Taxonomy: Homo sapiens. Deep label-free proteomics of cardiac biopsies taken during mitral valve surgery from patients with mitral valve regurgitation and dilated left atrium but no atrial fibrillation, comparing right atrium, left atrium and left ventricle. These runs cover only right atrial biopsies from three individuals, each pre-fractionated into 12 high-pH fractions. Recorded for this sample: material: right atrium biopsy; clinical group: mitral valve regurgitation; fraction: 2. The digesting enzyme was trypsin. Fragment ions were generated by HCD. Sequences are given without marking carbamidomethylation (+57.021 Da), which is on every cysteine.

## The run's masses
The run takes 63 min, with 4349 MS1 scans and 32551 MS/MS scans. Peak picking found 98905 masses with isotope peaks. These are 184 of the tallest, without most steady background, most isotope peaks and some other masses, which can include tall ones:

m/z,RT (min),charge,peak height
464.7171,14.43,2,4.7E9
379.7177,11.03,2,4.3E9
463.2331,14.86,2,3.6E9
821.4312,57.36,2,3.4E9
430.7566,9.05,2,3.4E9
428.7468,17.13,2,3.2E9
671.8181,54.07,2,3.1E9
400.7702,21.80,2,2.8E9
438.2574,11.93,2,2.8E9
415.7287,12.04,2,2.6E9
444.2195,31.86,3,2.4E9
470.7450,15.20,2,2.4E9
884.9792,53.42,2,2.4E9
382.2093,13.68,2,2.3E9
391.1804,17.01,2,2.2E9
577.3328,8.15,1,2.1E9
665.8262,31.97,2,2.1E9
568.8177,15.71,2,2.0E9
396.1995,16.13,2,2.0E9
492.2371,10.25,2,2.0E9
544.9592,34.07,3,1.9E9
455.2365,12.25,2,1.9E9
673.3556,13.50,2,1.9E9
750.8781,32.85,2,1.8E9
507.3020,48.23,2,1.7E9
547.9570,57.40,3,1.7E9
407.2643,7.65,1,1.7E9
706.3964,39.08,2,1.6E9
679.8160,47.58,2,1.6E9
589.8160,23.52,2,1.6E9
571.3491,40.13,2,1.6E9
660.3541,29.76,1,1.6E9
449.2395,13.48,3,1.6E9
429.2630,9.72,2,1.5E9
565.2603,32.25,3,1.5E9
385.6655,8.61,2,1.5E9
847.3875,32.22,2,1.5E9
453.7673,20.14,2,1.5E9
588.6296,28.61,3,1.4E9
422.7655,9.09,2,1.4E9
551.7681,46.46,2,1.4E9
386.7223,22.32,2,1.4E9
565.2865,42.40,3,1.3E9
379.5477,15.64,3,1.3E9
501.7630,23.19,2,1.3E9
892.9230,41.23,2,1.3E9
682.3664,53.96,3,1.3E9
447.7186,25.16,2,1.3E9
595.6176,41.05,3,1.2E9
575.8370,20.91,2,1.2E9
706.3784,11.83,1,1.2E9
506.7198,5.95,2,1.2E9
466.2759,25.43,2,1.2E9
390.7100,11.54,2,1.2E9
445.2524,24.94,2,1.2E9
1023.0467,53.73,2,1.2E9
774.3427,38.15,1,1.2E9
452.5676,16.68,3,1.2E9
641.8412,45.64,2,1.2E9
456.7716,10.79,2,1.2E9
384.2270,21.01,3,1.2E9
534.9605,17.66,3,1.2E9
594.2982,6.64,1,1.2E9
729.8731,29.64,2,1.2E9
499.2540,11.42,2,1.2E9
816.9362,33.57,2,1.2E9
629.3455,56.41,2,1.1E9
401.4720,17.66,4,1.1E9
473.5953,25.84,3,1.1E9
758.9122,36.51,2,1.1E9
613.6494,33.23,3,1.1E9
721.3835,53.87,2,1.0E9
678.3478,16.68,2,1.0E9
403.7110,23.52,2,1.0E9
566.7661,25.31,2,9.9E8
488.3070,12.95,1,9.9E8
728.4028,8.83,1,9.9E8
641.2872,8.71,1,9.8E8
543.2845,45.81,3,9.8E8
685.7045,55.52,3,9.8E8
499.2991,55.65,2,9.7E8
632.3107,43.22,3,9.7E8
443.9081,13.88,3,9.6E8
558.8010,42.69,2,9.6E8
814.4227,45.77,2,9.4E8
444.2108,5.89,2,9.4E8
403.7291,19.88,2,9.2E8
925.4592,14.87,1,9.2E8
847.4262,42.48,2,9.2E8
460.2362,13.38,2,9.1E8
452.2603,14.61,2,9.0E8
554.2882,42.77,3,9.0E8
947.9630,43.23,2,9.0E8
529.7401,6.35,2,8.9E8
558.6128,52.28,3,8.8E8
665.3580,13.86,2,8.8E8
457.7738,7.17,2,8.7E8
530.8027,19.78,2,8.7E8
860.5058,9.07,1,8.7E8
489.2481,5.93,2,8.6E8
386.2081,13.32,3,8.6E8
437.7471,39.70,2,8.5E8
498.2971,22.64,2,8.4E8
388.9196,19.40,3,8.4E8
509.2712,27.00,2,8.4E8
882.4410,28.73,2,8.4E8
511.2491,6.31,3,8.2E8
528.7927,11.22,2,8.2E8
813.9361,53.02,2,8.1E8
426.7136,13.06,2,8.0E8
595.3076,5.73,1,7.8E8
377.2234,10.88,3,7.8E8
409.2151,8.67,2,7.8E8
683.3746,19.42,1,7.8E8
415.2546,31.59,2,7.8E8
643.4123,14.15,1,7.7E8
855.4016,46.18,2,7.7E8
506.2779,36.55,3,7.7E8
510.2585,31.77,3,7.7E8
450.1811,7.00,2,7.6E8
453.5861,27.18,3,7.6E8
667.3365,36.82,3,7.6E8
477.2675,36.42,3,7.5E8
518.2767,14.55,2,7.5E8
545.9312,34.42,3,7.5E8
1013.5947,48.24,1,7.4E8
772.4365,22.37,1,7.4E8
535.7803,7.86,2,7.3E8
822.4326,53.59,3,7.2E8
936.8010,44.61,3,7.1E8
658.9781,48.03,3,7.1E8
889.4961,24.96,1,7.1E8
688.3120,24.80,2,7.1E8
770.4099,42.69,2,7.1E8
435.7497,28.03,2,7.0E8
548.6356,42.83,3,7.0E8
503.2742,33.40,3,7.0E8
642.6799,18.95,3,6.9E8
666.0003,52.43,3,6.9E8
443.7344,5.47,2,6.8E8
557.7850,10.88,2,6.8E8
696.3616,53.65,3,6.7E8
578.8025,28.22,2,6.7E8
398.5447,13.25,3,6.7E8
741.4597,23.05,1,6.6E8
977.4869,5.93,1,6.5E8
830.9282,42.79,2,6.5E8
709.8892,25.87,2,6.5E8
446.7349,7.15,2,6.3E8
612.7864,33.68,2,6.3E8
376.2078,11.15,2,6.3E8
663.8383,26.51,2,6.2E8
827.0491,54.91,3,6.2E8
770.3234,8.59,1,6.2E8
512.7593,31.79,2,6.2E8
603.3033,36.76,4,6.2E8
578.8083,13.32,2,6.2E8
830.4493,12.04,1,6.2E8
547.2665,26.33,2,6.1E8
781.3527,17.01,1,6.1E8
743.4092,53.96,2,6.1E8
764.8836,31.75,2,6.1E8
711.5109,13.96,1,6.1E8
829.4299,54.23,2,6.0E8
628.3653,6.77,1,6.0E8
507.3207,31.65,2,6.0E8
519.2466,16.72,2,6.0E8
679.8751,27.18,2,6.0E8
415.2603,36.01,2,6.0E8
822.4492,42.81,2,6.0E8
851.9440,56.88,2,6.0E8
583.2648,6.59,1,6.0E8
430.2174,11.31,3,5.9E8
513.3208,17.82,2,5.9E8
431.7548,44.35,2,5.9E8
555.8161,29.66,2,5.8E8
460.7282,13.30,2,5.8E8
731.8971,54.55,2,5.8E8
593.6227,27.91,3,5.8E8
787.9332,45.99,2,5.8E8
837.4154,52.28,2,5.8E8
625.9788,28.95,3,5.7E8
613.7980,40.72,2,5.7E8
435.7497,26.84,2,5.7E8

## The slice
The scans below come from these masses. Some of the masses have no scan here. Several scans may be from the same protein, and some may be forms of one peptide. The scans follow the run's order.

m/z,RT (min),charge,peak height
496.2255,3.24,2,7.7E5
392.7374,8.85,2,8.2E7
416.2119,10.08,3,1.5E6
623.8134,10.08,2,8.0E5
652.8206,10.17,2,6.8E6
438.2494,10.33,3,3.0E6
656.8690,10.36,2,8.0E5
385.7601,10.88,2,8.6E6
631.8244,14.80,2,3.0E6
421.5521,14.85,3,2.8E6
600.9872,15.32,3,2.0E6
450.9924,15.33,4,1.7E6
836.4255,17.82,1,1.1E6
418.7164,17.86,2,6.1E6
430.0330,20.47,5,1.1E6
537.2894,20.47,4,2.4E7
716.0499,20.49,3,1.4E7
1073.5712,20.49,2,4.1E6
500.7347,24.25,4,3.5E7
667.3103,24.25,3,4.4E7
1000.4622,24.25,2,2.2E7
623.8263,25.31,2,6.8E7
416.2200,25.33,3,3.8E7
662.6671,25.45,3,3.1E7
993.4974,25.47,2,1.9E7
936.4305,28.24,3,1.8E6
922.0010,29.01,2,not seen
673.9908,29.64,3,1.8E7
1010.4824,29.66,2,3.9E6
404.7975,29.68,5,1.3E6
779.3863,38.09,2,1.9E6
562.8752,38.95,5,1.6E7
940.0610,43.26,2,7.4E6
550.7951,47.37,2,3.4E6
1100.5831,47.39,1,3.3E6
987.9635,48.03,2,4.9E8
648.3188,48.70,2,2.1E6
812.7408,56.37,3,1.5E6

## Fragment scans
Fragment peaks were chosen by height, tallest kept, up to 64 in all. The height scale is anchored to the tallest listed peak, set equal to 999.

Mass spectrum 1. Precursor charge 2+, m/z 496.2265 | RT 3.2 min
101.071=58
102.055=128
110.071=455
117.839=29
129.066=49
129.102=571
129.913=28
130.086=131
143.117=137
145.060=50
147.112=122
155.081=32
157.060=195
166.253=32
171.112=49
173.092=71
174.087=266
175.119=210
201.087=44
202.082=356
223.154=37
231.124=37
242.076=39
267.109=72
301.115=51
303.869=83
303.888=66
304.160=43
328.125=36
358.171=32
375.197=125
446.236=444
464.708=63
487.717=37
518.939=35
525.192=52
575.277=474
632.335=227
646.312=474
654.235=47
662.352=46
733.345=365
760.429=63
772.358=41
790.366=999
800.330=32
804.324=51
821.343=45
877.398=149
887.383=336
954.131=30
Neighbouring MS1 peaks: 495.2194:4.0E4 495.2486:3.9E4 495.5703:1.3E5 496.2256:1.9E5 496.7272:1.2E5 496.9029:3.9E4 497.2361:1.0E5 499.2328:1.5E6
Putative peptide: NSGSAEAAER
Match probability: 99%
Peak labels: {"y1 +R": 175.12, "y2 +E": 304.16, "y3 +A": 375.20, "y4 +A": 446.24, "y5 +E": 575.28, "y6 +A": 646.31, "y7 +S": 733.35, "y8 +G": 790.37, "y9 +S": 877.40, "b2 +NS": 202.08, "y3-NH3": 358.17, "y8-H2O": 772.36, "b3-NH3": 242.08, "b4-H2O": 328.13, "a2": 174.09, "int(SG)": 145.06, "int(AE-CO)": 173.09, "int(AE)": 201.09, "immonium E": 102.06}

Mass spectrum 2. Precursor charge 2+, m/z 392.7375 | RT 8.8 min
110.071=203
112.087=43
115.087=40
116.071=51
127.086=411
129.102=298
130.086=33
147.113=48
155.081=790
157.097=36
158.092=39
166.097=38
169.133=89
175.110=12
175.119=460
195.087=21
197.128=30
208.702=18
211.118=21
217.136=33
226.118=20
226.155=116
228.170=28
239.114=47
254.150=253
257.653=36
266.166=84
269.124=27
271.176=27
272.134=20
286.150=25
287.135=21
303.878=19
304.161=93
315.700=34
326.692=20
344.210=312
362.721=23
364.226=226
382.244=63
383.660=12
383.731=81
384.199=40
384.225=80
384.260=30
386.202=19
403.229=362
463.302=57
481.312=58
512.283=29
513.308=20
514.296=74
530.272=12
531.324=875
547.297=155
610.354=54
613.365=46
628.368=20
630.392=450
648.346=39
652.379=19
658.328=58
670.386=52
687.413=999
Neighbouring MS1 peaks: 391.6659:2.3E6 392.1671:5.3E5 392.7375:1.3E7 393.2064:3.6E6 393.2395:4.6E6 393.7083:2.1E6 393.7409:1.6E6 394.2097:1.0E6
Putative peptide: GVPKVER
Match probability: 35%
Other possibilities: GVPVKER, probability 10%
Two adjacent residues could be the other way round.
Peak labels for the first candidate: {"y1 +R": 175.12, "y2 +E": 304.16, "y3 +V": 403.23, "y4 +K": 531.32, "y4++": 266.17, "y6++ +VP": 364.23, "b2 +GV": 157.10, "b3 +P": 254.15, "b4 +K": 382.24, "b5 +V": 481.31, "b6 +E": 610.35, "y1-NH3": 158.09, "y2-H2O": 286.15, "y2-NH3": 287.14, "y3-NH3": 386.20, "y4-H2O": 513.31, "y4-NH3": 514.30, "y4-NH3++": 257.65, "b5-H2O": 463.30, "a2": 129.10, "a3": 226.16, "prec-H2O++": 383.73, "prec-NH3++": 384.23, "int(VP-CO)": 169.13, "int(VP)": 197.13, "int(KV)": 228.17, "immonium R-NH3": 112.09}

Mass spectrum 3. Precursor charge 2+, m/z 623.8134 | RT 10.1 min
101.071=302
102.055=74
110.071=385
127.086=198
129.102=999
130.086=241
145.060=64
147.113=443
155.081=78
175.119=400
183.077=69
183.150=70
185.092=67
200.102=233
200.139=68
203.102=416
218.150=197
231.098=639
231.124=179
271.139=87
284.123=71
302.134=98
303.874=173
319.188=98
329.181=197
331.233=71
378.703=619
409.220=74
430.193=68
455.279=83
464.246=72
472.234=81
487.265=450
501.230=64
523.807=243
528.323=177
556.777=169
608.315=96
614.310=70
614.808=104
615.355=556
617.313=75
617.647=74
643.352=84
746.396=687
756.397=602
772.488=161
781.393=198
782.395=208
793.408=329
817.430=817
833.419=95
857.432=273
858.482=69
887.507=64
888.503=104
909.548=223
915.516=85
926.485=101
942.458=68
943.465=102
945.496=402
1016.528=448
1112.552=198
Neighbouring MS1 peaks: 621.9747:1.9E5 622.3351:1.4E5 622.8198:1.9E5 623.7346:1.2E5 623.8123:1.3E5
Putative peptide: TEAQAMSGARPK
Match probability: 99%
Peak labels: {"y1 +K": 147.11, "y5": 528.32, "y6 +S": 615.36, "y7 +M": 746.40, "y8 +A": 817.43, "y8++": 409.22, "y9 +Q": 945.50, "y10 +A": 1016.53, "b2 +TE": 231.10, "b3 +A": 302.13, "b4 +Q": 430.19, "b5 +A": 501.23, "y1-H2O": 129.10, "y1-NH3": 130.09, "y9-H2O++": 464.25, "b3-H2O": 284.12, "a2": 203.10, "prec-H2O++": 614.81, "int(AQA)": 271.14, "immonium Q": 101.07, "immonium E": 102.06}

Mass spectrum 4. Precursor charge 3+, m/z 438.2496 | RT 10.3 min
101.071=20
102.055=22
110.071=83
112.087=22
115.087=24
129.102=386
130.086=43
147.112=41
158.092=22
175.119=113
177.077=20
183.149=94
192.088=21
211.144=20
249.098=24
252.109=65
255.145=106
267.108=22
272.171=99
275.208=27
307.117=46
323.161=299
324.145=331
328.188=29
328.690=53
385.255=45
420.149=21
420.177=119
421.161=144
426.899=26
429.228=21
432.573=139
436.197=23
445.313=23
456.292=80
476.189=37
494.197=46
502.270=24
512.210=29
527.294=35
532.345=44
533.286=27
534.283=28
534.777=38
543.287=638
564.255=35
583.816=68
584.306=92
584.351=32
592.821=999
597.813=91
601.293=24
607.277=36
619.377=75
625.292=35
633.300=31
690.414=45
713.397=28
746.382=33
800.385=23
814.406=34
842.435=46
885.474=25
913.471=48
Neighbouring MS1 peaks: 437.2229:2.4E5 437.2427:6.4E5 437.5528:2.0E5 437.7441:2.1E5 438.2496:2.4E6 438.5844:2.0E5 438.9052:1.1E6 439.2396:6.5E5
Putative peptide: KVSREEQALPR
Match probability: 99%
Peak labels: {"y1 +R": 175.12, "y2 +P": 272.17, "y3 +L": 385.26, "y4 +A": 456.29, "y5 +Q": 584.35, "y6 +E": 713.40, "y7 +E": 842.44, "y9++ +SR": 543.29, "y10++ +V": 592.82, "b7++": 429.23, "y1-NH3": 158.09, "y2-NH3": 255.15, "y9-H2O++": 534.28, "y9-NH3++": 534.78, "y10-H2O++": 583.82, "y10-NH3++": 584.31, "b2-NH3": 211.14, "prec-NH3+++": 432.57, "immonium Q": 101.07, "immonium E": 102.06, "immonium R-NH3": 112.09}

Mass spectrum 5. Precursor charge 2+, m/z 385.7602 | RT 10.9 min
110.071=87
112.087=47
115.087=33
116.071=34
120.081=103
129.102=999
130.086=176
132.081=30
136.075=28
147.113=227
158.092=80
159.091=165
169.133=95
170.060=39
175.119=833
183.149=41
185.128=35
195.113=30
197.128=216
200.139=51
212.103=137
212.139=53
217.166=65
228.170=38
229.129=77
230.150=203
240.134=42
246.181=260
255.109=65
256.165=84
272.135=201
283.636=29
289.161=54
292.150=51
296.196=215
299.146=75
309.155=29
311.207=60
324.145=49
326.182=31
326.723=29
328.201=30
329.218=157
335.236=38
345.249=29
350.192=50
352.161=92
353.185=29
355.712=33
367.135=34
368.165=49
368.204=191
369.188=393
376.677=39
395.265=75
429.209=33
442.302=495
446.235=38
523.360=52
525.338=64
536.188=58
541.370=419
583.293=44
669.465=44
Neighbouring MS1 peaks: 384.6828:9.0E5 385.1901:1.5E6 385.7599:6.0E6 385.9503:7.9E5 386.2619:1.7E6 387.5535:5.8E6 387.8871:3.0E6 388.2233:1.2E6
Putative peptide: TKVPVVK
Match probability: 99%
Peak labels: {"y1 +K": 147.11, "y2 +V": 246.18, "y3 +V": 345.25, "y4 +P": 442.30, "y5 +V": 541.37, "y6 +K": 669.47, "y6++": 335.24, "b2 +TK": 230.15, "b3 +V": 329.22, "b5 +PV": 525.34, "y1-H2O": 129.10, "y1-NH3": 130.09, "y2-H2O": 228.17, "y6-NH3++": 326.72, "b2-H2O": 212.14, "b3-H2O": 311.21, "int(VPV)": 296.20, "int(VPVV)": 395.27}

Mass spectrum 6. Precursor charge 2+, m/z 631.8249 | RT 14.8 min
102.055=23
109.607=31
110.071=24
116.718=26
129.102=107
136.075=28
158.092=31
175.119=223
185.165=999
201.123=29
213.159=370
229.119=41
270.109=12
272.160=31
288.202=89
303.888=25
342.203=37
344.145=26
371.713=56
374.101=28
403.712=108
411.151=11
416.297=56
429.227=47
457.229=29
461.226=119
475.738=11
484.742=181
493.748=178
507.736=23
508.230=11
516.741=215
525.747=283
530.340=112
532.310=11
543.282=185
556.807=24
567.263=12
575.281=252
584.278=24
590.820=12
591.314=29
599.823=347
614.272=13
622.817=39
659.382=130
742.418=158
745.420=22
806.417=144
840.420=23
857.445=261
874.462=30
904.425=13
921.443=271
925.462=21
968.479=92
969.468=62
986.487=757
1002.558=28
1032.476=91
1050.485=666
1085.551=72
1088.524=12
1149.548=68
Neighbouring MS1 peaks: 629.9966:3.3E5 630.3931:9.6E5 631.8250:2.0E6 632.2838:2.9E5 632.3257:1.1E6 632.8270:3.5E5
Putative peptide: LVEDM[Oxidation]ENKIR
Match probability: 99%
Peak labels: {"y1 +R": 175.12, "y2 +I": 288.20, "y3 +K": 416.30, "y4 +N": 530.34, "y5 +E": 659.38, "y6 +M[Oxidation]": 806.42, "y6++": 403.71, "y7 +D": 921.44, "y7++": 461.23, "y8 +E": 1050.49, "y8++": 525.75, "y9 +V": 1149.55, "y9++": 575.28, "b2 +LV": 213.16, "b3 +E": 342.20, "b4 +D": 457.23, "b9": 1088.52, "y1-NH3": 158.09, "y6-CH4SO": 742.42, "y6-CH4SO++": 371.71, "y7-CH4SO": 857.45, "y7-NH3": 904.43, "y7-CH4SO++": 429.23, "y8-CH4SO": 986.49, "y8-H2O": 1032.48, "y8-CH4SO++": 493.75, "y8-H2O++": 516.74, "y9-CH4SO": 1085.55, "y9-CH4SO++": 543.28, "a2": 185.17, "prec-CH4SO++": 599.82, "prec-H2O++": 622.82, "int(VE-CO)": 201.12, "int(VE)": 229.12, "int(VED)": 344.15, "immonium E": 102.06}

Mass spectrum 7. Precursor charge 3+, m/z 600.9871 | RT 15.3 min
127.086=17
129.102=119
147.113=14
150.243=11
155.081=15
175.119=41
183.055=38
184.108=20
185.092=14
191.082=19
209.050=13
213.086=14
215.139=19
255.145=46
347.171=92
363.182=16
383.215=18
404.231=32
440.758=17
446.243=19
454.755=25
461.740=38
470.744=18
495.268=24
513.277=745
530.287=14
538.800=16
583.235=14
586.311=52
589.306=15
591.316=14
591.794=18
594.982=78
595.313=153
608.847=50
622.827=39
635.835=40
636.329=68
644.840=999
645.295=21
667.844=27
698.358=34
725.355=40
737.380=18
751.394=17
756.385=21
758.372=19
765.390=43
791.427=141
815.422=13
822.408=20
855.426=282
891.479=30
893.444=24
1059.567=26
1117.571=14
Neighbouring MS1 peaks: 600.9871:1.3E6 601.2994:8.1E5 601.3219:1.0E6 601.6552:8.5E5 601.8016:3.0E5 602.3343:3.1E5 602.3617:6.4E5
Putative peptide: GPGVRPSRTPAPDPGSPR
Match probability: 90%
Peak labels: {"y1 +R": 175.12, "y5": 513.28, "y7 +PD": 725.36, "y7++": 363.18, "y9 +PA": 893.44, "y13++": 667.84, "b2 +GP": 155.08, "b8++": 404.23, "b9++ +T": 454.76, "b11++ +PA": 538.80, "b13++ +PD": 644.84, "b16++ +PGS": 765.39, "y2-NH3": 255.15, "y5-H2O": 495.27, "y14-NH3++": 737.38, "y16-NH3++": 815.42, "b9-NH3": 891.48, "b9-NH3++": 446.24, "b11-NH3": 1059.57, "b11-NH3++": 530.29, "b13-H2O++": 635.84, "b13-NH3++": 636.33, "b16-H2O++": 756.39, "a2": 127.09, "a3": 184.11, "prec-H2O+++": 594.98, "prec-NH3+++": 595.31, "int(PS)": 185.09, "int(PD)": 213.09}

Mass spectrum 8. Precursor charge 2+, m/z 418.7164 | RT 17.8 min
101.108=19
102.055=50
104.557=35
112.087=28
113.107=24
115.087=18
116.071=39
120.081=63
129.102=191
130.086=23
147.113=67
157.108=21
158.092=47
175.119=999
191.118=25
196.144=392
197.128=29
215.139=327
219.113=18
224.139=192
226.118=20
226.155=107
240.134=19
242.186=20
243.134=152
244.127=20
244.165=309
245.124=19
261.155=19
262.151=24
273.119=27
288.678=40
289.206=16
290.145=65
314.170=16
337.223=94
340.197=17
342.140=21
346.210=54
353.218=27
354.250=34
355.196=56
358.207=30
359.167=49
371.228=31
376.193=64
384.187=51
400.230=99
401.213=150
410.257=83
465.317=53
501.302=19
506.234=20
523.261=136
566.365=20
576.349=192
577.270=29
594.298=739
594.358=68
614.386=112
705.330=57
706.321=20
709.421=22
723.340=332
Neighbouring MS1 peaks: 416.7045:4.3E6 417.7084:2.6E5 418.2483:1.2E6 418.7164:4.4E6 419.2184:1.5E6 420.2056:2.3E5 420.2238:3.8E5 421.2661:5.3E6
Putative peptide: LEAFNSR
Match probability: 95%
Peak labels: {"y1 +R": 175.12, "y2 +S": 262.15, "y3 +N": 376.19, "y4 +F": 523.26, "y5 +A": 594.30, "y6 +E": 723.34, "b2 +LE": 243.13, "b3 +A": 314.17, "y1-H2O": 157.11, "y1-NH3": 158.09, "y2-NH3": 245.12, "y3-NH3": 359.17, "y4-NH3": 506.23, "y5-NH3": 577.27, "y6-H2O": 705.33, "a2": 215.14, "int(AF-CO)": 191.12, "int(AF)": 219.11, "immonium E": 102.06, "immonium R-NH3": 112.09, "immonium F": 120.08}

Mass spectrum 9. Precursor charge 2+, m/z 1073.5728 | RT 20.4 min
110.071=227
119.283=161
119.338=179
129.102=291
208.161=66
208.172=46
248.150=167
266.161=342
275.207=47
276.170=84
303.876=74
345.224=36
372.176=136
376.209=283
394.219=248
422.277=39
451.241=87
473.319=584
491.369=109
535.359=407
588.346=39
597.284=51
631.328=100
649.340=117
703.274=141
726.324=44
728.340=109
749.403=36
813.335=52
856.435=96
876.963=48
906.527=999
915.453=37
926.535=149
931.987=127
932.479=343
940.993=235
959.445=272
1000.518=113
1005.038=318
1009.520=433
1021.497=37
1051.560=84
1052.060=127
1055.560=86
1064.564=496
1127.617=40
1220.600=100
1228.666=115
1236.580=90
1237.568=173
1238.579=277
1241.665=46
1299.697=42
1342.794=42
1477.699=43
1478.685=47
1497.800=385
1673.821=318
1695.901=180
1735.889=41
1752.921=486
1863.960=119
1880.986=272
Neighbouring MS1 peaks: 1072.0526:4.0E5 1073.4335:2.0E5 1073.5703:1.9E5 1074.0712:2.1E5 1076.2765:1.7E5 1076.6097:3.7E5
Putative peptide: HKQGPTPTATSNPIQDGLRK
Match probability: 99%
Peak labels: {"y4": 473.32, "y5 +D": 588.35, "y8 +PIQ": 926.54, "y10 +SN": 1127.62, "y11 +T": 1228.67, "y12 +A": 1299.70, "y14 +PT": 1497.80, "y14++": 749.40, "y16 +PT": 1695.90, "y17 +G": 1752.92, "y17++": 876.96, "y18 +Q": 1880.99, "y18++": 940.99, "y19++ +K": 1005.04, "b2 +HK": 266.16, "b3 +Q": 394.22, "b4 +G": 451.24, "b6 +PT": 649.34, "b12": 1220.60, "b16": 1673.82, "b19++ +GLR": 1000.52, "y1-H2O": 129.10, "y17-NH3": 1735.89, "y18-NH3": 1863.96, "y18-H2O++": 931.99, "y18-NH3++": 932.48, "b2-H2O": 248.15, "b3-H2O": 376.21, "b6-H2O": 631.33, "prec-H2O++": 1064.56, "immonium H": 110.07}

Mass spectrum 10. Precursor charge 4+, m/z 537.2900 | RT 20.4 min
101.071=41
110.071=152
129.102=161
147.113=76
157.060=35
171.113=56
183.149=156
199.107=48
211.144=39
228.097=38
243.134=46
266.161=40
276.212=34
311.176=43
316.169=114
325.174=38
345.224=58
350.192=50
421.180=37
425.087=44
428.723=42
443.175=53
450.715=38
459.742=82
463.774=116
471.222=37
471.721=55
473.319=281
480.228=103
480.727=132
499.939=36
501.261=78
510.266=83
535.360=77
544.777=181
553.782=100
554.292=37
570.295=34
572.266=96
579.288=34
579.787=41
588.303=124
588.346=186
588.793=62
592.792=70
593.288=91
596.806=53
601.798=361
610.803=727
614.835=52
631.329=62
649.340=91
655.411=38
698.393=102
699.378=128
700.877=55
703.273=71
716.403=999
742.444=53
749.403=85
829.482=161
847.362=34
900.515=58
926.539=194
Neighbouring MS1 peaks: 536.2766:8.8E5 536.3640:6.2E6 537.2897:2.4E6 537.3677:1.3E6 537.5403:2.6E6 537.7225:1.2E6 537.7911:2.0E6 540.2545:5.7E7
Same neutral mass as scan 9, in a different charge state and at about the same time. Recurring here: that scan's b2, b6, y4, y5, y8 and y14++.
Putative peptide: HKQGPTPTATSNPIQDGLRK
Match probability: 99%
Peak labels: {"y1 +K": 147.11, "y4 +GLR": 473.32, "y5 +D": 588.35, "y6 +Q": 716.40, "y7 +I": 829.48, "y8 +P": 926.54, "y8++": 463.77, "y11++ +TSN": 614.84, "y13++ +TA": 700.88, "y14++ +P": 749.40, "y14+++": 499.94, "b2 +HK": 266.16, "b6": 649.34, "b6++": 325.17, "b9++ +PTA": 459.74, "b10++ +T": 510.27, "b11++ +S": 553.78, "b12++ +N": 610.80, "y1-H2O": 129.10, "y6-H2O": 698.39, "y6-NH3": 699.38, "y6-NH3++": 350.19, "b6-H2O": 631.33, "b6-H2O++": 316.17, "b10-H2O++": 501.26, "b11-H2O++": 544.78, "b12-H2O++": 601.80, "int(GL)": 171.11, "int(PI-CO)": 183.15, "int(PT)": 199.11, "int(PI)": 211.14, "int(PTATSN)": 572.27, "immonium Q": 101.07, "immonium H": 110.07}

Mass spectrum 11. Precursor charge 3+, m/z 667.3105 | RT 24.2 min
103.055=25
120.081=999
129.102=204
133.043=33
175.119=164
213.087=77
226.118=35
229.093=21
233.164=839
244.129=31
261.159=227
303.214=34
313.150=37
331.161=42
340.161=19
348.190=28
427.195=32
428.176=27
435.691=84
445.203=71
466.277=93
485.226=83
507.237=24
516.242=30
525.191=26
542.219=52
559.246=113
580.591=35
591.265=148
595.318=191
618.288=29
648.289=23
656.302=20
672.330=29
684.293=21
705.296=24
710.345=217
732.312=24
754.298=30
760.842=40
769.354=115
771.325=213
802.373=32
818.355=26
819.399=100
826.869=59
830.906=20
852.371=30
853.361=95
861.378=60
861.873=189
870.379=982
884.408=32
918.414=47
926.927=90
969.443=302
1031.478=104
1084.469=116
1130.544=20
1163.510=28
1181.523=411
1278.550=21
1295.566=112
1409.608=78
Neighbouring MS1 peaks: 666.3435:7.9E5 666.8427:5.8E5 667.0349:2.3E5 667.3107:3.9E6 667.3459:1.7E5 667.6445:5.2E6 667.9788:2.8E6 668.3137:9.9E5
Putative peptide: FLSDKNNPDVCDEYKR
Match probability: 99%
Peak labels: {"y1 +R": 175.12, "y2 +K": 303.21, "y3 +Y": 466.28, "y4 +E": 595.32, "y5 +D": 710.35, "y6 +C": 870.38, "y6++": 435.69, "y7 +V": 969.44, "y7++": 485.23, "y8 +D": 1084.47, "y9 +P": 1181.52, "y9++": 591.27, "y10 +N": 1295.57, "y10++": 648.29, "y11 +N": 1409.61, "y12++ +K": 769.35, "y13++ +D": 826.87, "y14+++ +S": 580.59, "y15++ +L": 926.93, "y15+++": 618.29, "b2 +FL": 261.16, "b3 +S": 348.19, "b7": 819.40, "b9 +PD": 1031.48, "b9++": 516.24, "b10 +V": 1130.54, "y6-H2O": 852.37, "y9-H2O": 1163.51, "y10-NH3": 1278.55, "y12-NH3++": 760.84, "y13-NH3++": 818.36, "y14-H2O++": 861.38, "y14-NH3++": 861.87, "y15-NH3++": 918.41, "b4-H2O": 445.20, "b7-NH3": 802.37, "b9-H2O++": 507.24, "a2": 233.16, "int(PD)": 213.09, "int(NN)": 229.09, "int(DK)": 244.13, "int(SDK-H2O)": 313.15, "int(SDK)": 331.16, "immonium F": 120.08, "immonium C(cam)": 133.04}

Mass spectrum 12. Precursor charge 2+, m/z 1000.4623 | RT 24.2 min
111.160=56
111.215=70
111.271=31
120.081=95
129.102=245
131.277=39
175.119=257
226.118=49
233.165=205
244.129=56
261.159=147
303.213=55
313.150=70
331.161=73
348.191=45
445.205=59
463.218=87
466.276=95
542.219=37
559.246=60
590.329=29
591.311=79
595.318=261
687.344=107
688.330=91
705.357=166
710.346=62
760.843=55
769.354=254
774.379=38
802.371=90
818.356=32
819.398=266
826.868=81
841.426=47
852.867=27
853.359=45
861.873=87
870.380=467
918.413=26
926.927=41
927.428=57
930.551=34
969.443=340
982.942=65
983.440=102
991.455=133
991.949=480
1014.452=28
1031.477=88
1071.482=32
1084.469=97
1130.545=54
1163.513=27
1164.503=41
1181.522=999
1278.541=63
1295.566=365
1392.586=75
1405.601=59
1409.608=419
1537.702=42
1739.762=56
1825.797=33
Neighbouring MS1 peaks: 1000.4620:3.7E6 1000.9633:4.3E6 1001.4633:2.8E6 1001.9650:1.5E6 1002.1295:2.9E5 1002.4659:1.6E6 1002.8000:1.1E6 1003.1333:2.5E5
Same neutral mass as scan 11, at another charge and at about the same time. Shared peaks include scan 11's y7, y8, y9, y10, y11, y12++, y13++ and y15++.
Putative peptide: FLSDKNNPDVCDEYKR
Match probability: 99%
Peak labels: {"y1 +R": 175.12, "y2 +K": 303.21, "y3 +Y": 466.28, "y4 +E": 595.32, "y5 +D": 710.35, "y6 +C": 870.38, "y7 +V": 969.44, "y8 +D": 1084.47, "y9 +P": 1181.52, "y10 +N": 1295.57, "y11 +N": 1409.61, "y12 +K": 1537.70, "y12++": 769.35, "y13++ +D": 826.87, "y14 +S": 1739.76, "y15++ +L": 926.93, "b2 +FL": 261.16, "b3 +S": 348.19, "b4 +D": 463.22, "b5 +K": 591.31, "b6 +N": 705.36, "b7 +N": 819.40, "b9 +PD": 1031.48, "b10 +V": 1130.55, "b12 +CD": 1405.60, "b15 +EYK": 1825.80, "y9-H2O": 1163.51, "y9-NH3": 1164.50, "y10-NH3": 1278.54, "y11-NH3": 1392.59, "y12-NH3++": 760.84, "y13-NH3++": 818.36, "y14-NH3++": 861.87, "y15-NH3++": 918.41, "b4-H2O": 445.21, "b6-H2O": 687.34, "b6-NH3": 688.33, "b7-NH3": 802.37, "b9-NH3": 1014.45, "a2": 233.17, "prec-H2O++": 991.46, "prec-NH3++": 991.95, "int(DK)": 244.13, "int(SDK-H2O)": 313.15, "int(SDK)": 331.16, "immonium F": 120.08, "y15++ iso1": 927.43}

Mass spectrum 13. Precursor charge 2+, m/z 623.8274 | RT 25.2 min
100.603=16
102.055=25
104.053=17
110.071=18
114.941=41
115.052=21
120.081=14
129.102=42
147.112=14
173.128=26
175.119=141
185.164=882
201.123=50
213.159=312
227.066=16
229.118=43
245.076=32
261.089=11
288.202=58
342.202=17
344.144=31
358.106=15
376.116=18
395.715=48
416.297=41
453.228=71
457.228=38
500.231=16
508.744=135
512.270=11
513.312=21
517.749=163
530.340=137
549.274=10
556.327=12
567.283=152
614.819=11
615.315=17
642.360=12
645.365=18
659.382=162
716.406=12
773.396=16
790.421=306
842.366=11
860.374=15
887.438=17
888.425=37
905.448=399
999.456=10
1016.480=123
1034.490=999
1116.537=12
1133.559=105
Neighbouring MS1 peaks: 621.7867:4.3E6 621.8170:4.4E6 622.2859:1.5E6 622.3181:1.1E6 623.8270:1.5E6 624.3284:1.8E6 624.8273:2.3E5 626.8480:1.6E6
Against scan 6, this peptide measures about 15.99 Da lighter. The peaks in common include that scan's b2, b3, b4, y1, y2, y3, y4 and y5. Shifted by that mass, divided by the ion's charge: that scan's y6 to 790.42, y6++ to 395.72, y7 to 905.45, y7++ to 453.23, y8 to 1034.49.
Putative peptide: LVEDMENKIR
Match probability: 99%
Peak labels: {"y1 +R": 175.12, "y2 +I": 288.20, "y3 +K": 416.30, "y4 +N": 530.34, "y5 +E": 659.38, "y6 +M": 790.42, "y6++": 395.72, "y7 +D": 905.45, "y7++": 453.23, "y8 +E": 1034.49, "y8++": 517.75, "y9 +V": 1133.56, "y9++": 567.28, "b2 +LV": 213.16, "b3 +E": 342.20, "b4 +D": 457.23, "y4-NH3": 513.31, "y5-NH3": 642.36, "y6-NH3": 773.40, "y7-H2O": 887.44, "y7-NH3": 888.43, "y8-H2O": 1016.48, "y8-H2O++": 508.74, "y9-NH3": 1116.54, "a2": 185.16, "prec-H2O++": 614.82, "prec-NH3++": 615.32, "int(VE-CO)": 201.12, "int(ED-H2O)": 227.07, "int(VE)": 229.12, "int(ED)": 245.08, "int(ME)": 261.09, "int(VED)": 344.14, "int(EDM-H2O)": 358.11, "int(EDM)": 376.12, "immonium E": 102.06, "immonium M": 104.05}

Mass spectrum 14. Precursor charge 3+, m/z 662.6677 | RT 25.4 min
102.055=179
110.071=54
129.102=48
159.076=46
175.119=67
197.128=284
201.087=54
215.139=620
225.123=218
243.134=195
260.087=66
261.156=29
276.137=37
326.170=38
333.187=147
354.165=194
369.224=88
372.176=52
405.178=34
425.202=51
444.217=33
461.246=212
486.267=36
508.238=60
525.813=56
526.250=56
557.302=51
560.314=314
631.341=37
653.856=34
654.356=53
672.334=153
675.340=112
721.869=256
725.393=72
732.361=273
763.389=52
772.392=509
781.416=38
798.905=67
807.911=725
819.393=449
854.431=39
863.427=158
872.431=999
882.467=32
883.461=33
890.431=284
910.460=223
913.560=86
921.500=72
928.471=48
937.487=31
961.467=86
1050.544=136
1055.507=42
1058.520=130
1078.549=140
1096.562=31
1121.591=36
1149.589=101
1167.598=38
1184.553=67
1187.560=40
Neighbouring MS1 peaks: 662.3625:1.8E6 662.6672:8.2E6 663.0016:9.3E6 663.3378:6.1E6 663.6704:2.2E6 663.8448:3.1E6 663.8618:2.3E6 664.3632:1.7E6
Putative peptide: ELEATVREPAASGDVQGTR
Match probability: 99%
Peak labels: {"y1 +R": 175.12, "y3 +GT": 333.19, "y4 +Q": 461.25, "y5 +V": 560.31, "y6 +D": 675.34, "y7 +G": 732.36, "y8 +S": 819.39, "y9 +A": 890.43, "y10 +A": 961.47, "y11 +P": 1058.52, "y12 +E": 1187.56, "y13++ +R": 672.33, "y14++ +V": 721.87, "y15++ +T": 772.39, "y16++ +A": 807.91, "y17++ +E": 872.43, "b2 +EL": 243.13, "b3 +E": 372.18, "b8": 928.47, "b10 +PA": 1096.56, "b11 +A": 1167.60, "y4-NH3": 444.22, "y16-H2O++": 798.91, "y17-H2O++": 863.43, "b2-H2O": 225.12, "b3-H2O": 354.17, "b4-H2O": 425.20, "b5-H2O": 526.25, "b7-H2O": 781.42, "b8-H2O": 910.46, "b10-H2O": 1078.55, "b11-H2O": 1149.59, "a1": 102.06, "a2": 215.14, "int(AS)": 159.08, "int(EA)": 201.09, "int(SGD)": 260.09, "int(TVRE)": 486.27}
Apparently also in the isolation window: M[Oxidation]KEIAEAYLGGK [z=2] - y3 261.16, b2 276.14, b3 405.18, y9 921.50, y10 1050.54

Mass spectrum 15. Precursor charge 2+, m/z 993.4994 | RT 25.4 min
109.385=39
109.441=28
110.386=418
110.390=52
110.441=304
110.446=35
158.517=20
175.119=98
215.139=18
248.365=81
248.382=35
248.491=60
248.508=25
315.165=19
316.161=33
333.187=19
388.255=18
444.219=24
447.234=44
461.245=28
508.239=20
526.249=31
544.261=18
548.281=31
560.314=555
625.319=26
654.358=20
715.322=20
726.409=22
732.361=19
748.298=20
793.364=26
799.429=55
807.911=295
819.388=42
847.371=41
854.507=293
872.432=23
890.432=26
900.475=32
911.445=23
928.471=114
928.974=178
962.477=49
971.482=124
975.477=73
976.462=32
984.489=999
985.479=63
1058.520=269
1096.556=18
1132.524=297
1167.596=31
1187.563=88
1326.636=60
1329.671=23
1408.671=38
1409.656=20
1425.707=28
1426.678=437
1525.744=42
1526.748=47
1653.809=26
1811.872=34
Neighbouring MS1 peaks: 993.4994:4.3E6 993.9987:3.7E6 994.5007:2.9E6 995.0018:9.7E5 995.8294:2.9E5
Same neutral mass as scan 14, at another charge and at about the same time. Shared peaks include scan 14's y5, y7, y8, y9, y11, y12, y16++ and y17++.
Putative peptide: ELEATVREPAASGDVQGTR
Match probability: 99%
Peak labels: {"y1 +R": 175.12, "y3 +GT": 333.19, "y4 +Q": 461.25, "y5 +V": 560.31, "y7 +GD": 732.36, "y8 +S": 819.39, "y9 +A": 890.43, "y11 +PA": 1058.52, "y12 +E": 1187.56, "y16++": 807.91, "y17++ +E": 872.43, "y18++ +L": 928.97, "b5": 544.26, "b7 +VR": 799.43, "b8 +E": 928.47, "b10 +PA": 1096.56, "b11 +A": 1167.60, "b14 +SGD": 1426.68, "b15 +V": 1525.74, "b16 +Q": 1653.81, "b18 +GT": 1811.87, "y3-NH3": 316.16, "y4-NH3": 444.22, "y13-NH3": 1326.64, "y14-NH3": 1425.71, "y15-NH3": 1526.75, "b5-H2O": 526.25, "b6-H2O": 625.32, "b8-NH3": 911.45, "b14-H2O": 1408.67, "b14-NH3": 1409.66, "a2": 215.14, "a8": 900.48, "prec-H2O++": 984.49}

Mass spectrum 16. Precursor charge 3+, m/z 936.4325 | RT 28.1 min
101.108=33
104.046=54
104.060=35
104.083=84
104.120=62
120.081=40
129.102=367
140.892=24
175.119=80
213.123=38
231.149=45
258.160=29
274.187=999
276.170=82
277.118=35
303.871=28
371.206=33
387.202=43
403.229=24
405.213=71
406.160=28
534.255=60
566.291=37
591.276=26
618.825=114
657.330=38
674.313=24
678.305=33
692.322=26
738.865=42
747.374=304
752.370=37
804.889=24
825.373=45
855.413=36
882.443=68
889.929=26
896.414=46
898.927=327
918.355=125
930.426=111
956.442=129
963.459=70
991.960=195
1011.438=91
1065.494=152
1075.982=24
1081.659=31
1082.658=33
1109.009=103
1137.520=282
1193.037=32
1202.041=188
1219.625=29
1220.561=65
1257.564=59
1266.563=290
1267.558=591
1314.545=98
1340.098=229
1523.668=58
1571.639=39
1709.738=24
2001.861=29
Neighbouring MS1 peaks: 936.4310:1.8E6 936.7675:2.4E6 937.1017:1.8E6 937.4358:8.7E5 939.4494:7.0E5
Putative peptide: KFEEGSFAN[Deamidated]STDQEPTRPQPGGGDVR
Match probability: 99%
Peak labels: {"y1 +R": 175.12, "y2 +V": 274.19, "y7": 657.33, "y9 +PQ": 882.44, "y12++ +PTR": 618.83, "y14++ +QE": 747.37, "y15++ +D": 804.89, "y16++ +T": 855.41, "y17++ +S": 898.93, "y18++ +N[Deamidated]": 956.44, "y19++ +A": 991.96, "y20++ +F": 1065.49, "y21++ +S": 1109.01, "y22++ +G": 1137.52, "y23++ +E": 1202.04, "y24++ +E": 1266.56, "y25++ +F": 1340.10, "b2 +KF": 276.17, "b3 +E": 405.21, "b4 +E": 534.26, "b5 +G": 591.28, "b6 +S": 678.31, "b7 +F": 825.37, "b8 +A": 896.41, "b9 +N[Deamidated]": 1011.44, "b12 +STD": 1314.55, "b14 +QE": 1571.64, "b19++": 1075.98, "b24++": 1267.56, "y3-H2O": 371.21, "y12-NH3": 1219.63, "y14-NH3++": 738.87, "y17-H2O++": 889.93, "y23-H2O++": 1193.04, "y24-H2O++": 1257.56, "b2-H2O": 258.16, "b3-H2O": 387.20, "a1": 101.11, "prec-H2O+++": 930.43, "int(FE)": 277.12, "int(FEE)": 406.16, "immonium F": 120.08}

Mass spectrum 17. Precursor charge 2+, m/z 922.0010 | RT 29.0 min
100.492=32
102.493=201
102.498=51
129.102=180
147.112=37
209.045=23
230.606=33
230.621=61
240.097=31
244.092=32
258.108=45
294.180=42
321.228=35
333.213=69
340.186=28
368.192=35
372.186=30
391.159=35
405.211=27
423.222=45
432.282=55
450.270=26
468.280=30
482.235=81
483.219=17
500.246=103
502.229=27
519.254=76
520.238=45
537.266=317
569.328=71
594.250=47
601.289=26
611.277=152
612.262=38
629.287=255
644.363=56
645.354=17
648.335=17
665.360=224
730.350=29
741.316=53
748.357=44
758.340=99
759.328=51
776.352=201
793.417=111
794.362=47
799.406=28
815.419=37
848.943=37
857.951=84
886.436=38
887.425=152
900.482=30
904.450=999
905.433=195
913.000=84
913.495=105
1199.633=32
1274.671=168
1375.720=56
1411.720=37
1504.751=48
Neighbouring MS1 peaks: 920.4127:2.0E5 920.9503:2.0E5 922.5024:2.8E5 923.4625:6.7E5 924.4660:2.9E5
Putative peptide: KPLETPSFKGNPDVSVK
Match probability: 99%
Peak labels: {"y1 +K": 147.11, "y3 +SV": 333.21, "y4 +V": 432.28, "y6 +PD": 644.36, "y8 +GN": 815.42, "y12": 1274.67, "y13 +T": 1375.72, "y14 +E": 1504.75, "y16++ +PL": 857.95, "b4": 468.28, "b5 +T": 569.33, "b8 +PSF": 900.48, "b11 +KGN": 1199.63, "b13 +PD": 1411.72, "b15++ +VS": 799.41, "b16++ +V": 848.94, "y1-H2O": 129.10, "b3-H2O": 321.23, "b4-H2O": 450.27, "prec-H2O++": 913.00, "prec-NH3++": 913.50, "int(PLE)": 340.19}

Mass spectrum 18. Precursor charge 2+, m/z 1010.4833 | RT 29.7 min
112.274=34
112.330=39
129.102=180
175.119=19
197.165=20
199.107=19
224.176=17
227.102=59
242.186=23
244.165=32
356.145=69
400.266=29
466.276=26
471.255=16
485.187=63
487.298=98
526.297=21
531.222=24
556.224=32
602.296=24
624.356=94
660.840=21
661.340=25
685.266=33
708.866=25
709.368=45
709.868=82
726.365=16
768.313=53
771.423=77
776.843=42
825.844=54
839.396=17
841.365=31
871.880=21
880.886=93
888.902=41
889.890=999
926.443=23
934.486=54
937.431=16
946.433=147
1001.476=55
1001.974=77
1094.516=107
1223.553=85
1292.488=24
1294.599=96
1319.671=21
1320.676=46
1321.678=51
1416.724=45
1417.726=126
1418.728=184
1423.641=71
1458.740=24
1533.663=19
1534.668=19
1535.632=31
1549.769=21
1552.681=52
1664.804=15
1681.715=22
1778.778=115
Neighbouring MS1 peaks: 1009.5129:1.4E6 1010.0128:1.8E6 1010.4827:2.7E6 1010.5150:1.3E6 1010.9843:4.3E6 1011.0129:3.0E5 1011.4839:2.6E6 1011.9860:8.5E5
Putative peptide: KLPEEEAECYFHSRPK
Match probability: 99%
Peak labels: {"y2 +PK": 244.17, "y3 +R": 400.27, "y4 +S": 487.30, "y5 +H": 624.36, "y6 +F": 771.42, "y7 +Y": 934.49, "y8 +C": 1094.52, "y9 +E": 1223.55, "y10 +A": 1294.60, "y11 +E": 1423.64, "y12 +E": 1552.68, "y12++": 776.84, "y13 +E": 1681.72, "y13++": 841.37, "y14 +P": 1778.78, "y14++": 889.89, "y15++ +L": 946.43, "b2 +KL": 242.19, "b6": 726.37, "b8 +AE": 926.44, "b12": 1533.66, "b14++ +SR": 888.90, "b15++ +P": 937.43, "y1-H2O": 129.10, "y12-H2O": 1534.67, "y14-H2O++": 880.89, "b2-H2O": 224.18, "prec-H2O++": 1001.48, "prec-NH3++": 1001.97, "int(PE-CO)": 199.11, "int(PE)": 227.10, "int(PEE)": 356.15, "int(PEEE)": 485.19, "int(PEEEA)": 556.22, "int(PEEEAE)": 685.27}

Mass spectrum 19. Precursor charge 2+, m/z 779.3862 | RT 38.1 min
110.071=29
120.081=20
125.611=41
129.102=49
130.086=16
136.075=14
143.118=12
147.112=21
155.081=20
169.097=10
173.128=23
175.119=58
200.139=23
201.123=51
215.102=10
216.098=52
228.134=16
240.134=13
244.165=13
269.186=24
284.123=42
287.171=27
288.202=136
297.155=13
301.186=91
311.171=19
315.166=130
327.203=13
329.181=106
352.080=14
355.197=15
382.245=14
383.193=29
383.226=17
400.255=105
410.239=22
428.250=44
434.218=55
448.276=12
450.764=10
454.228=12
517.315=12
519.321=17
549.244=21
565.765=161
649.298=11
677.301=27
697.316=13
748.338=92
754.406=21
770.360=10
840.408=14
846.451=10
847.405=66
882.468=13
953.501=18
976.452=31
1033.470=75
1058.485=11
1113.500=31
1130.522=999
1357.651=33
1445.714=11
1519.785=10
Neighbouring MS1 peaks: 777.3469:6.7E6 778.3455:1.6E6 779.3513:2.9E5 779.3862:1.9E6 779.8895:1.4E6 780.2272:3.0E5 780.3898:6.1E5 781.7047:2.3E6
Putative peptide: VTGGIPGEVAQDMQR
Match probability: 99%
Peak labels: {"y1 +R": 175.12, "y3 +MQ": 434.22, "y4 +D": 549.24, "y5 +Q": 677.30, "y6 +A": 748.34, "y7 +V": 847.41, "y8 +E": 976.45, "y9 +G": 1033.47, "y10 +P": 1130.52, "y10++": 565.77, "y13 +GGI": 1357.65, "b2 +VT": 201.12, "b4 +GG": 315.17, "b5 +I": 428.25, "y10-NH3": 1113.50, "b3-H2O": 240.13, "b4-H2O": 297.16, "b5-H2O": 410.24, "a2": 173.13, "a4": 287.17, "a5": 400.26, "int(PG)": 155.08, "int(TGG)": 216.10, "int(GGI)": 228.13, "int(PGE)": 284.12, "int(TGGI)": 329.18, "int(PGEV)": 383.19, "int(PGEVA)": 454.23}

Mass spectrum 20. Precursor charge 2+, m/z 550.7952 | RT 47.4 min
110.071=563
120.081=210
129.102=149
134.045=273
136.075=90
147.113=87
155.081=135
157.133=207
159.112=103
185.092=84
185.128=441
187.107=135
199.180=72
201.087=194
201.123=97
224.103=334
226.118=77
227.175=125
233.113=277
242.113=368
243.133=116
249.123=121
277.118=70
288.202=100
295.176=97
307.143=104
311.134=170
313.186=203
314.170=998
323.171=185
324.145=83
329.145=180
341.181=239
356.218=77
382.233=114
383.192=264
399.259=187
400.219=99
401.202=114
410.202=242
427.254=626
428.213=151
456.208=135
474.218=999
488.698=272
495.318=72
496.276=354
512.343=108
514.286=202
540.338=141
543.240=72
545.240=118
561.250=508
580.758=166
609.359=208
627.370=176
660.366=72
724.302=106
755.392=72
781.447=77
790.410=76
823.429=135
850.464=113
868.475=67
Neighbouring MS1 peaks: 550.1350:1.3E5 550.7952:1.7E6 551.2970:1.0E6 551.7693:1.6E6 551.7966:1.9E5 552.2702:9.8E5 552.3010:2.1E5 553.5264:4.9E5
Putative peptide: IAELLSPGSVD
Match probability: 99%
Peak labels: {"y1 +D": 134.05, "y2 +V": 233.11, "y5 +PGS": 474.22, "y6 +S": 561.25, "b2 +IA": 185.13, "b3 +E": 314.17, "b4 +L": 427.25, "b5 +L": 540.34, "b6 +S": 627.37, "b8 +PG": 781.45, "b9 +S": 868.48, "y5-H2O": 456.21, "y6-H2O": 543.24, "b6-H2O": 609.36, "b9-H2O": 850.46, "a2": 157.13, "a4": 399.26, "a5": 512.34, "int(PG)": 155.08, "int(SV-CO)": 159.11, "int(SP)": 185.09, "int(SV)": 187.11, "int(LL-CO)": 199.18, "int(AE)": 201.09, "int(LS)": 201.12, "int(SPG-H2O)": 224.10, "int(LL)": 227.18, "int(SPG)": 242.11, "int(EL)": 243.13, "int(SPGS)": 329.15, "int(PGSV)": 341.18, "int(ELL)": 356.22}

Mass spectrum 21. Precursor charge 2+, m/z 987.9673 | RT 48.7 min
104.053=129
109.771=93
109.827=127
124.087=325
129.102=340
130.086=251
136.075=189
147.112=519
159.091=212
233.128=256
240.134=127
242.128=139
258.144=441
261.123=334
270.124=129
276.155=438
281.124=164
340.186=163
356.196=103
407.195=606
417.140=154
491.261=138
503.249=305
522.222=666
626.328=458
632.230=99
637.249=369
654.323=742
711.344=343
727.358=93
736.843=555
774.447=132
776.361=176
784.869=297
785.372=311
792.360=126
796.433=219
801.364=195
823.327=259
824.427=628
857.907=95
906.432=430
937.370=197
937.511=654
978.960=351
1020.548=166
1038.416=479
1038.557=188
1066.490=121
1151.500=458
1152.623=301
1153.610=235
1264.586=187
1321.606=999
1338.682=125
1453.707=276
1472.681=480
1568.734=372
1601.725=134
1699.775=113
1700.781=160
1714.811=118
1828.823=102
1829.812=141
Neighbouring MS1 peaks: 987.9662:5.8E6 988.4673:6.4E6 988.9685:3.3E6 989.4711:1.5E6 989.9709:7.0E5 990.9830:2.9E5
Putative peptide: no reliable match

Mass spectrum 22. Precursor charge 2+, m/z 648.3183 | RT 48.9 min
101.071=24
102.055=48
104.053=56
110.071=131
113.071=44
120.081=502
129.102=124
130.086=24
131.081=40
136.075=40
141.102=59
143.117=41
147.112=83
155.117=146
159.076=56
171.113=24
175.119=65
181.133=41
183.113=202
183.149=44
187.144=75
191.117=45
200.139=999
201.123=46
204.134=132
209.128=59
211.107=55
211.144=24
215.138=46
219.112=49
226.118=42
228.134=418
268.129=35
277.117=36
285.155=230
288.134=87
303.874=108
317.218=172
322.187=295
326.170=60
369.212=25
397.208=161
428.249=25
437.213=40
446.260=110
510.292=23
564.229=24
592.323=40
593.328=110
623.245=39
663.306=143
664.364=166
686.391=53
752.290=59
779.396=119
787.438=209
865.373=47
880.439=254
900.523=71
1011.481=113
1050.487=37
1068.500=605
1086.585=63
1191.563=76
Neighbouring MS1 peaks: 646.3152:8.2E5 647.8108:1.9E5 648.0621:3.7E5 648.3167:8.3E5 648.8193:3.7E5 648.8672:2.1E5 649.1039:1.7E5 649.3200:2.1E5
Putative peptide: NLGMTDAFELGK
Match probability: 99%
Peak labels: {"y1 +K": 147.11, "y2 +G": 204.13, "y3 +L": 317.22, "y4 +E": 446.26, "y5 +F": 593.33, "y6 +A": 664.36, "y7 +D": 779.40, "y8 +T": 880.44, "y9 +M": 1011.48, "y10 +G": 1068.50, "b2 +NL": 228.13, "b3 +G": 285.16, "y1-H2O": 129.10, "y1-NH3": 130.09, "y4-H2O": 428.25, "y10-H2O": 1050.49, "b2-NH3": 211.11, "b3-NH3": 268.13, "a2": 200.14, "int(LG-CO)": 143.12, "int(LG)": 171.11, "int(AF-CO)": 191.12, "int(AF)": 219.11, "int(FE)": 277.12, "immonium E": 102.06, "immonium M": 104.05, "immonium F": 120.08}

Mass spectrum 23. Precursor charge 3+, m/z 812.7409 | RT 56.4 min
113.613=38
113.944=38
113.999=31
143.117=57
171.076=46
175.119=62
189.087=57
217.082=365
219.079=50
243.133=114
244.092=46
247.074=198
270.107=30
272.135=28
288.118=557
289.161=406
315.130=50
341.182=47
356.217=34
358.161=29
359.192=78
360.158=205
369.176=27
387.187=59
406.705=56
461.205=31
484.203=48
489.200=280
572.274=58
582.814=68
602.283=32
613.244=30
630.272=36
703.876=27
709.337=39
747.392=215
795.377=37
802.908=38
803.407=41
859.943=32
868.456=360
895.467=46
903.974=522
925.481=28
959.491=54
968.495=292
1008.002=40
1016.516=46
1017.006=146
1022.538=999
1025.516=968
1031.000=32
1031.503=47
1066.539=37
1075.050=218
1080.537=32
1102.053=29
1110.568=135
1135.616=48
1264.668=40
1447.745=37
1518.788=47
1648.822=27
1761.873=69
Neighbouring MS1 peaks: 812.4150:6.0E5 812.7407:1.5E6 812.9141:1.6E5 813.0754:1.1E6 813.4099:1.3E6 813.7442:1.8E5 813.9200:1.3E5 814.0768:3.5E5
Putative peptide: TDAVNEALESLESVLRHPADNR
Match probability: 99%
Peak labels: {"y1 +R": 175.12, "y2 +N": 289.16, "y5 +PAD": 572.27, "y6 +H": 709.34, "y10++": 582.81, "y12++ +LE": 703.88, "y13++ +S": 747.39, "y15++ +LE": 868.46, "y16++ +A": 903.97, "y17++ +E": 968.50, "y18++ +N": 1025.52, "y19++ +V": 1075.05, "y20++ +A": 1110.57, "b2 +TD": 217.08, "b3 +A": 288.12, "b4 +V": 387.19, "b6 +NE": 630.27, "y2-NH3": 272.14, "y14-H2O++": 802.91, "y14-NH3++": 803.41, "y15-NH3++": 859.94, "y16-NH3++": 895.47, "y17-H2O++": 959.49, "y18-H2O++": 1016.52, "y19-NH3++": 1066.54, "y20-NH3++": 1102.05, "b3-H2O": 270.11, "b4-H2O": 369.18, "b5-NH3": 484.20, "b6-NH3": 613.24, "b19-H2O++": 1008.00, "a2": 189.09, "a4": 359.19, "int(LE)": 243.13, "int(NE)": 244.09, "int(NEA)": 315.13}

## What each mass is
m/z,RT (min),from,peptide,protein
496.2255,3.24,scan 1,NSGSAEAAER,DNAJC30
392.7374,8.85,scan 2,GVPKVER (only a guess),-
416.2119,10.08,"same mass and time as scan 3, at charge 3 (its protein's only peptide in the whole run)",TEAQAMSGARPK,GPRASP2 (rests on one peptide)
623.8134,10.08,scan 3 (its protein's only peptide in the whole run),TEAQAMSGARPK,GPRASP2 (rests on one peptide)
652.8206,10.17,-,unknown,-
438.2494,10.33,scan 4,KVSREEQALPR,XIRP1
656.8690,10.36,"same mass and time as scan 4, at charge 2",KVSREEQALPR,XIRP1
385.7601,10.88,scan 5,TKVPVVK,ANKRD1
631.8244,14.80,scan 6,LVEDM[Oxidation]ENKIR,CAPZB
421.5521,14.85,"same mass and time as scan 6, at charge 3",LVEDM[Oxidation]ENKIR,CAPZB
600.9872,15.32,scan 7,GPGVRPSRTPAPDPGSPR,DNAJC30
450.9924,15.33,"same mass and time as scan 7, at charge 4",GPGVRPSRTPAPDPGSPR,DNAJC30
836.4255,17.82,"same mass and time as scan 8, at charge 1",LEAFNSR,UTRN (or a close relative)
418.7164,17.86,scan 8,LEAFNSR,UTRN (or a close relative)
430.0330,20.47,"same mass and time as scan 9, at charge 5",HKQGPTPTATSNPIQDGLRK,XIRP1
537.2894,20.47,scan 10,HKQGPTPTATSNPIQDGLRK,XIRP1
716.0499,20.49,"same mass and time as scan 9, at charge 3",HKQGPTPTATSNPIQDGLRK,XIRP1
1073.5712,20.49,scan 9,HKQGPTPTATSNPIQDGLRK,XIRP1
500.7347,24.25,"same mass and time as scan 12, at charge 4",FLSDKNNPDVCDEYKR,ANKRD1
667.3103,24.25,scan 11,FLSDKNNPDVCDEYKR,ANKRD1
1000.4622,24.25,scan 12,FLSDKNNPDVCDEYKR,ANKRD1
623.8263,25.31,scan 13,LVEDMENKIR,CAPZB
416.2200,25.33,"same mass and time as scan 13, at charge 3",LVEDMENKIR,CAPZB
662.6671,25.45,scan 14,ELEATVREPAASGDVQGTR,XIRP1
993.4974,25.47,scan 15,ELEATVREPAASGDVQGTR,XIRP1
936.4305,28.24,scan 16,KFEEGSFAN[Deamidated]STDQEPTRPQPGGGDVR,XIRP1
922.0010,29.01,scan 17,KPLETPSFKGNPDVSVK,XIRP1
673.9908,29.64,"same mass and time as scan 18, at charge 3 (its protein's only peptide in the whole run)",KLPEEEAECYFHSRPK,PNPO (rests on one peptide)
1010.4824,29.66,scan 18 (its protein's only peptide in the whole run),KLPEEEAECYFHSRPK,PNPO (rests on one peptide)
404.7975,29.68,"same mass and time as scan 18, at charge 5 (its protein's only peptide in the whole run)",KLPEEEAECYFHSRPK,PNPO (rests on one peptide)
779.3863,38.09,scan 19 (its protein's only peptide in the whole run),VTGGIPGEVAQDMQR,ASAP3 (rests on one peptide)
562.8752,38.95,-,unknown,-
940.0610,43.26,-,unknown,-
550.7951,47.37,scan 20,IAELLSPGSVD,SERPINB6
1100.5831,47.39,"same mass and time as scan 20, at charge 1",IAELLSPGSVD,SERPINB6
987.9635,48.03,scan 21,unknown,-
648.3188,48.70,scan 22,NLGMTDAFELGK,SERPINB6
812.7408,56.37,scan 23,TDAVNEALESLESVLRHPADNR,UTRN

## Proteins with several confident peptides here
- Scans 1 and 7: 2 peptides of DnaJ homolog subfamily C member 30, mitochondrial (DNAJC30, Q96LL9). These scans cover residues 81-90 and 122-139 of its 226 residues.
- Scans 4, 9, 10, 14, 15, 16 and 17: 5 peptides of Xin actin-binding repeat-containing protein 1 (XIRP1, Q702N8). These scans cover residues 129-154, 174-192, 1076-1095, 1119-1129 and 1681-1697 of its 1843 residues.
- Scans 5, 11 and 12: 2 peptides of Ankyrin repeat domain-containing protein 1 (ANKRD1, Q15327). These scans cover residues 102-108 and 139-154 of its 319 residues.
- Scans 8 and 23: 2 peptides of Utrophin (UTRN, P46939). These scans cover residues 1266-1287 and 1311-1317 of its 3433 residues. 1 of the peptides could also come from a close relative.
- Scans 20 and 22: 2 peptides of Serpin B6 (SERPINB6, P35237). These scans cover residues 146-156 and 288-299 of its 376 residues.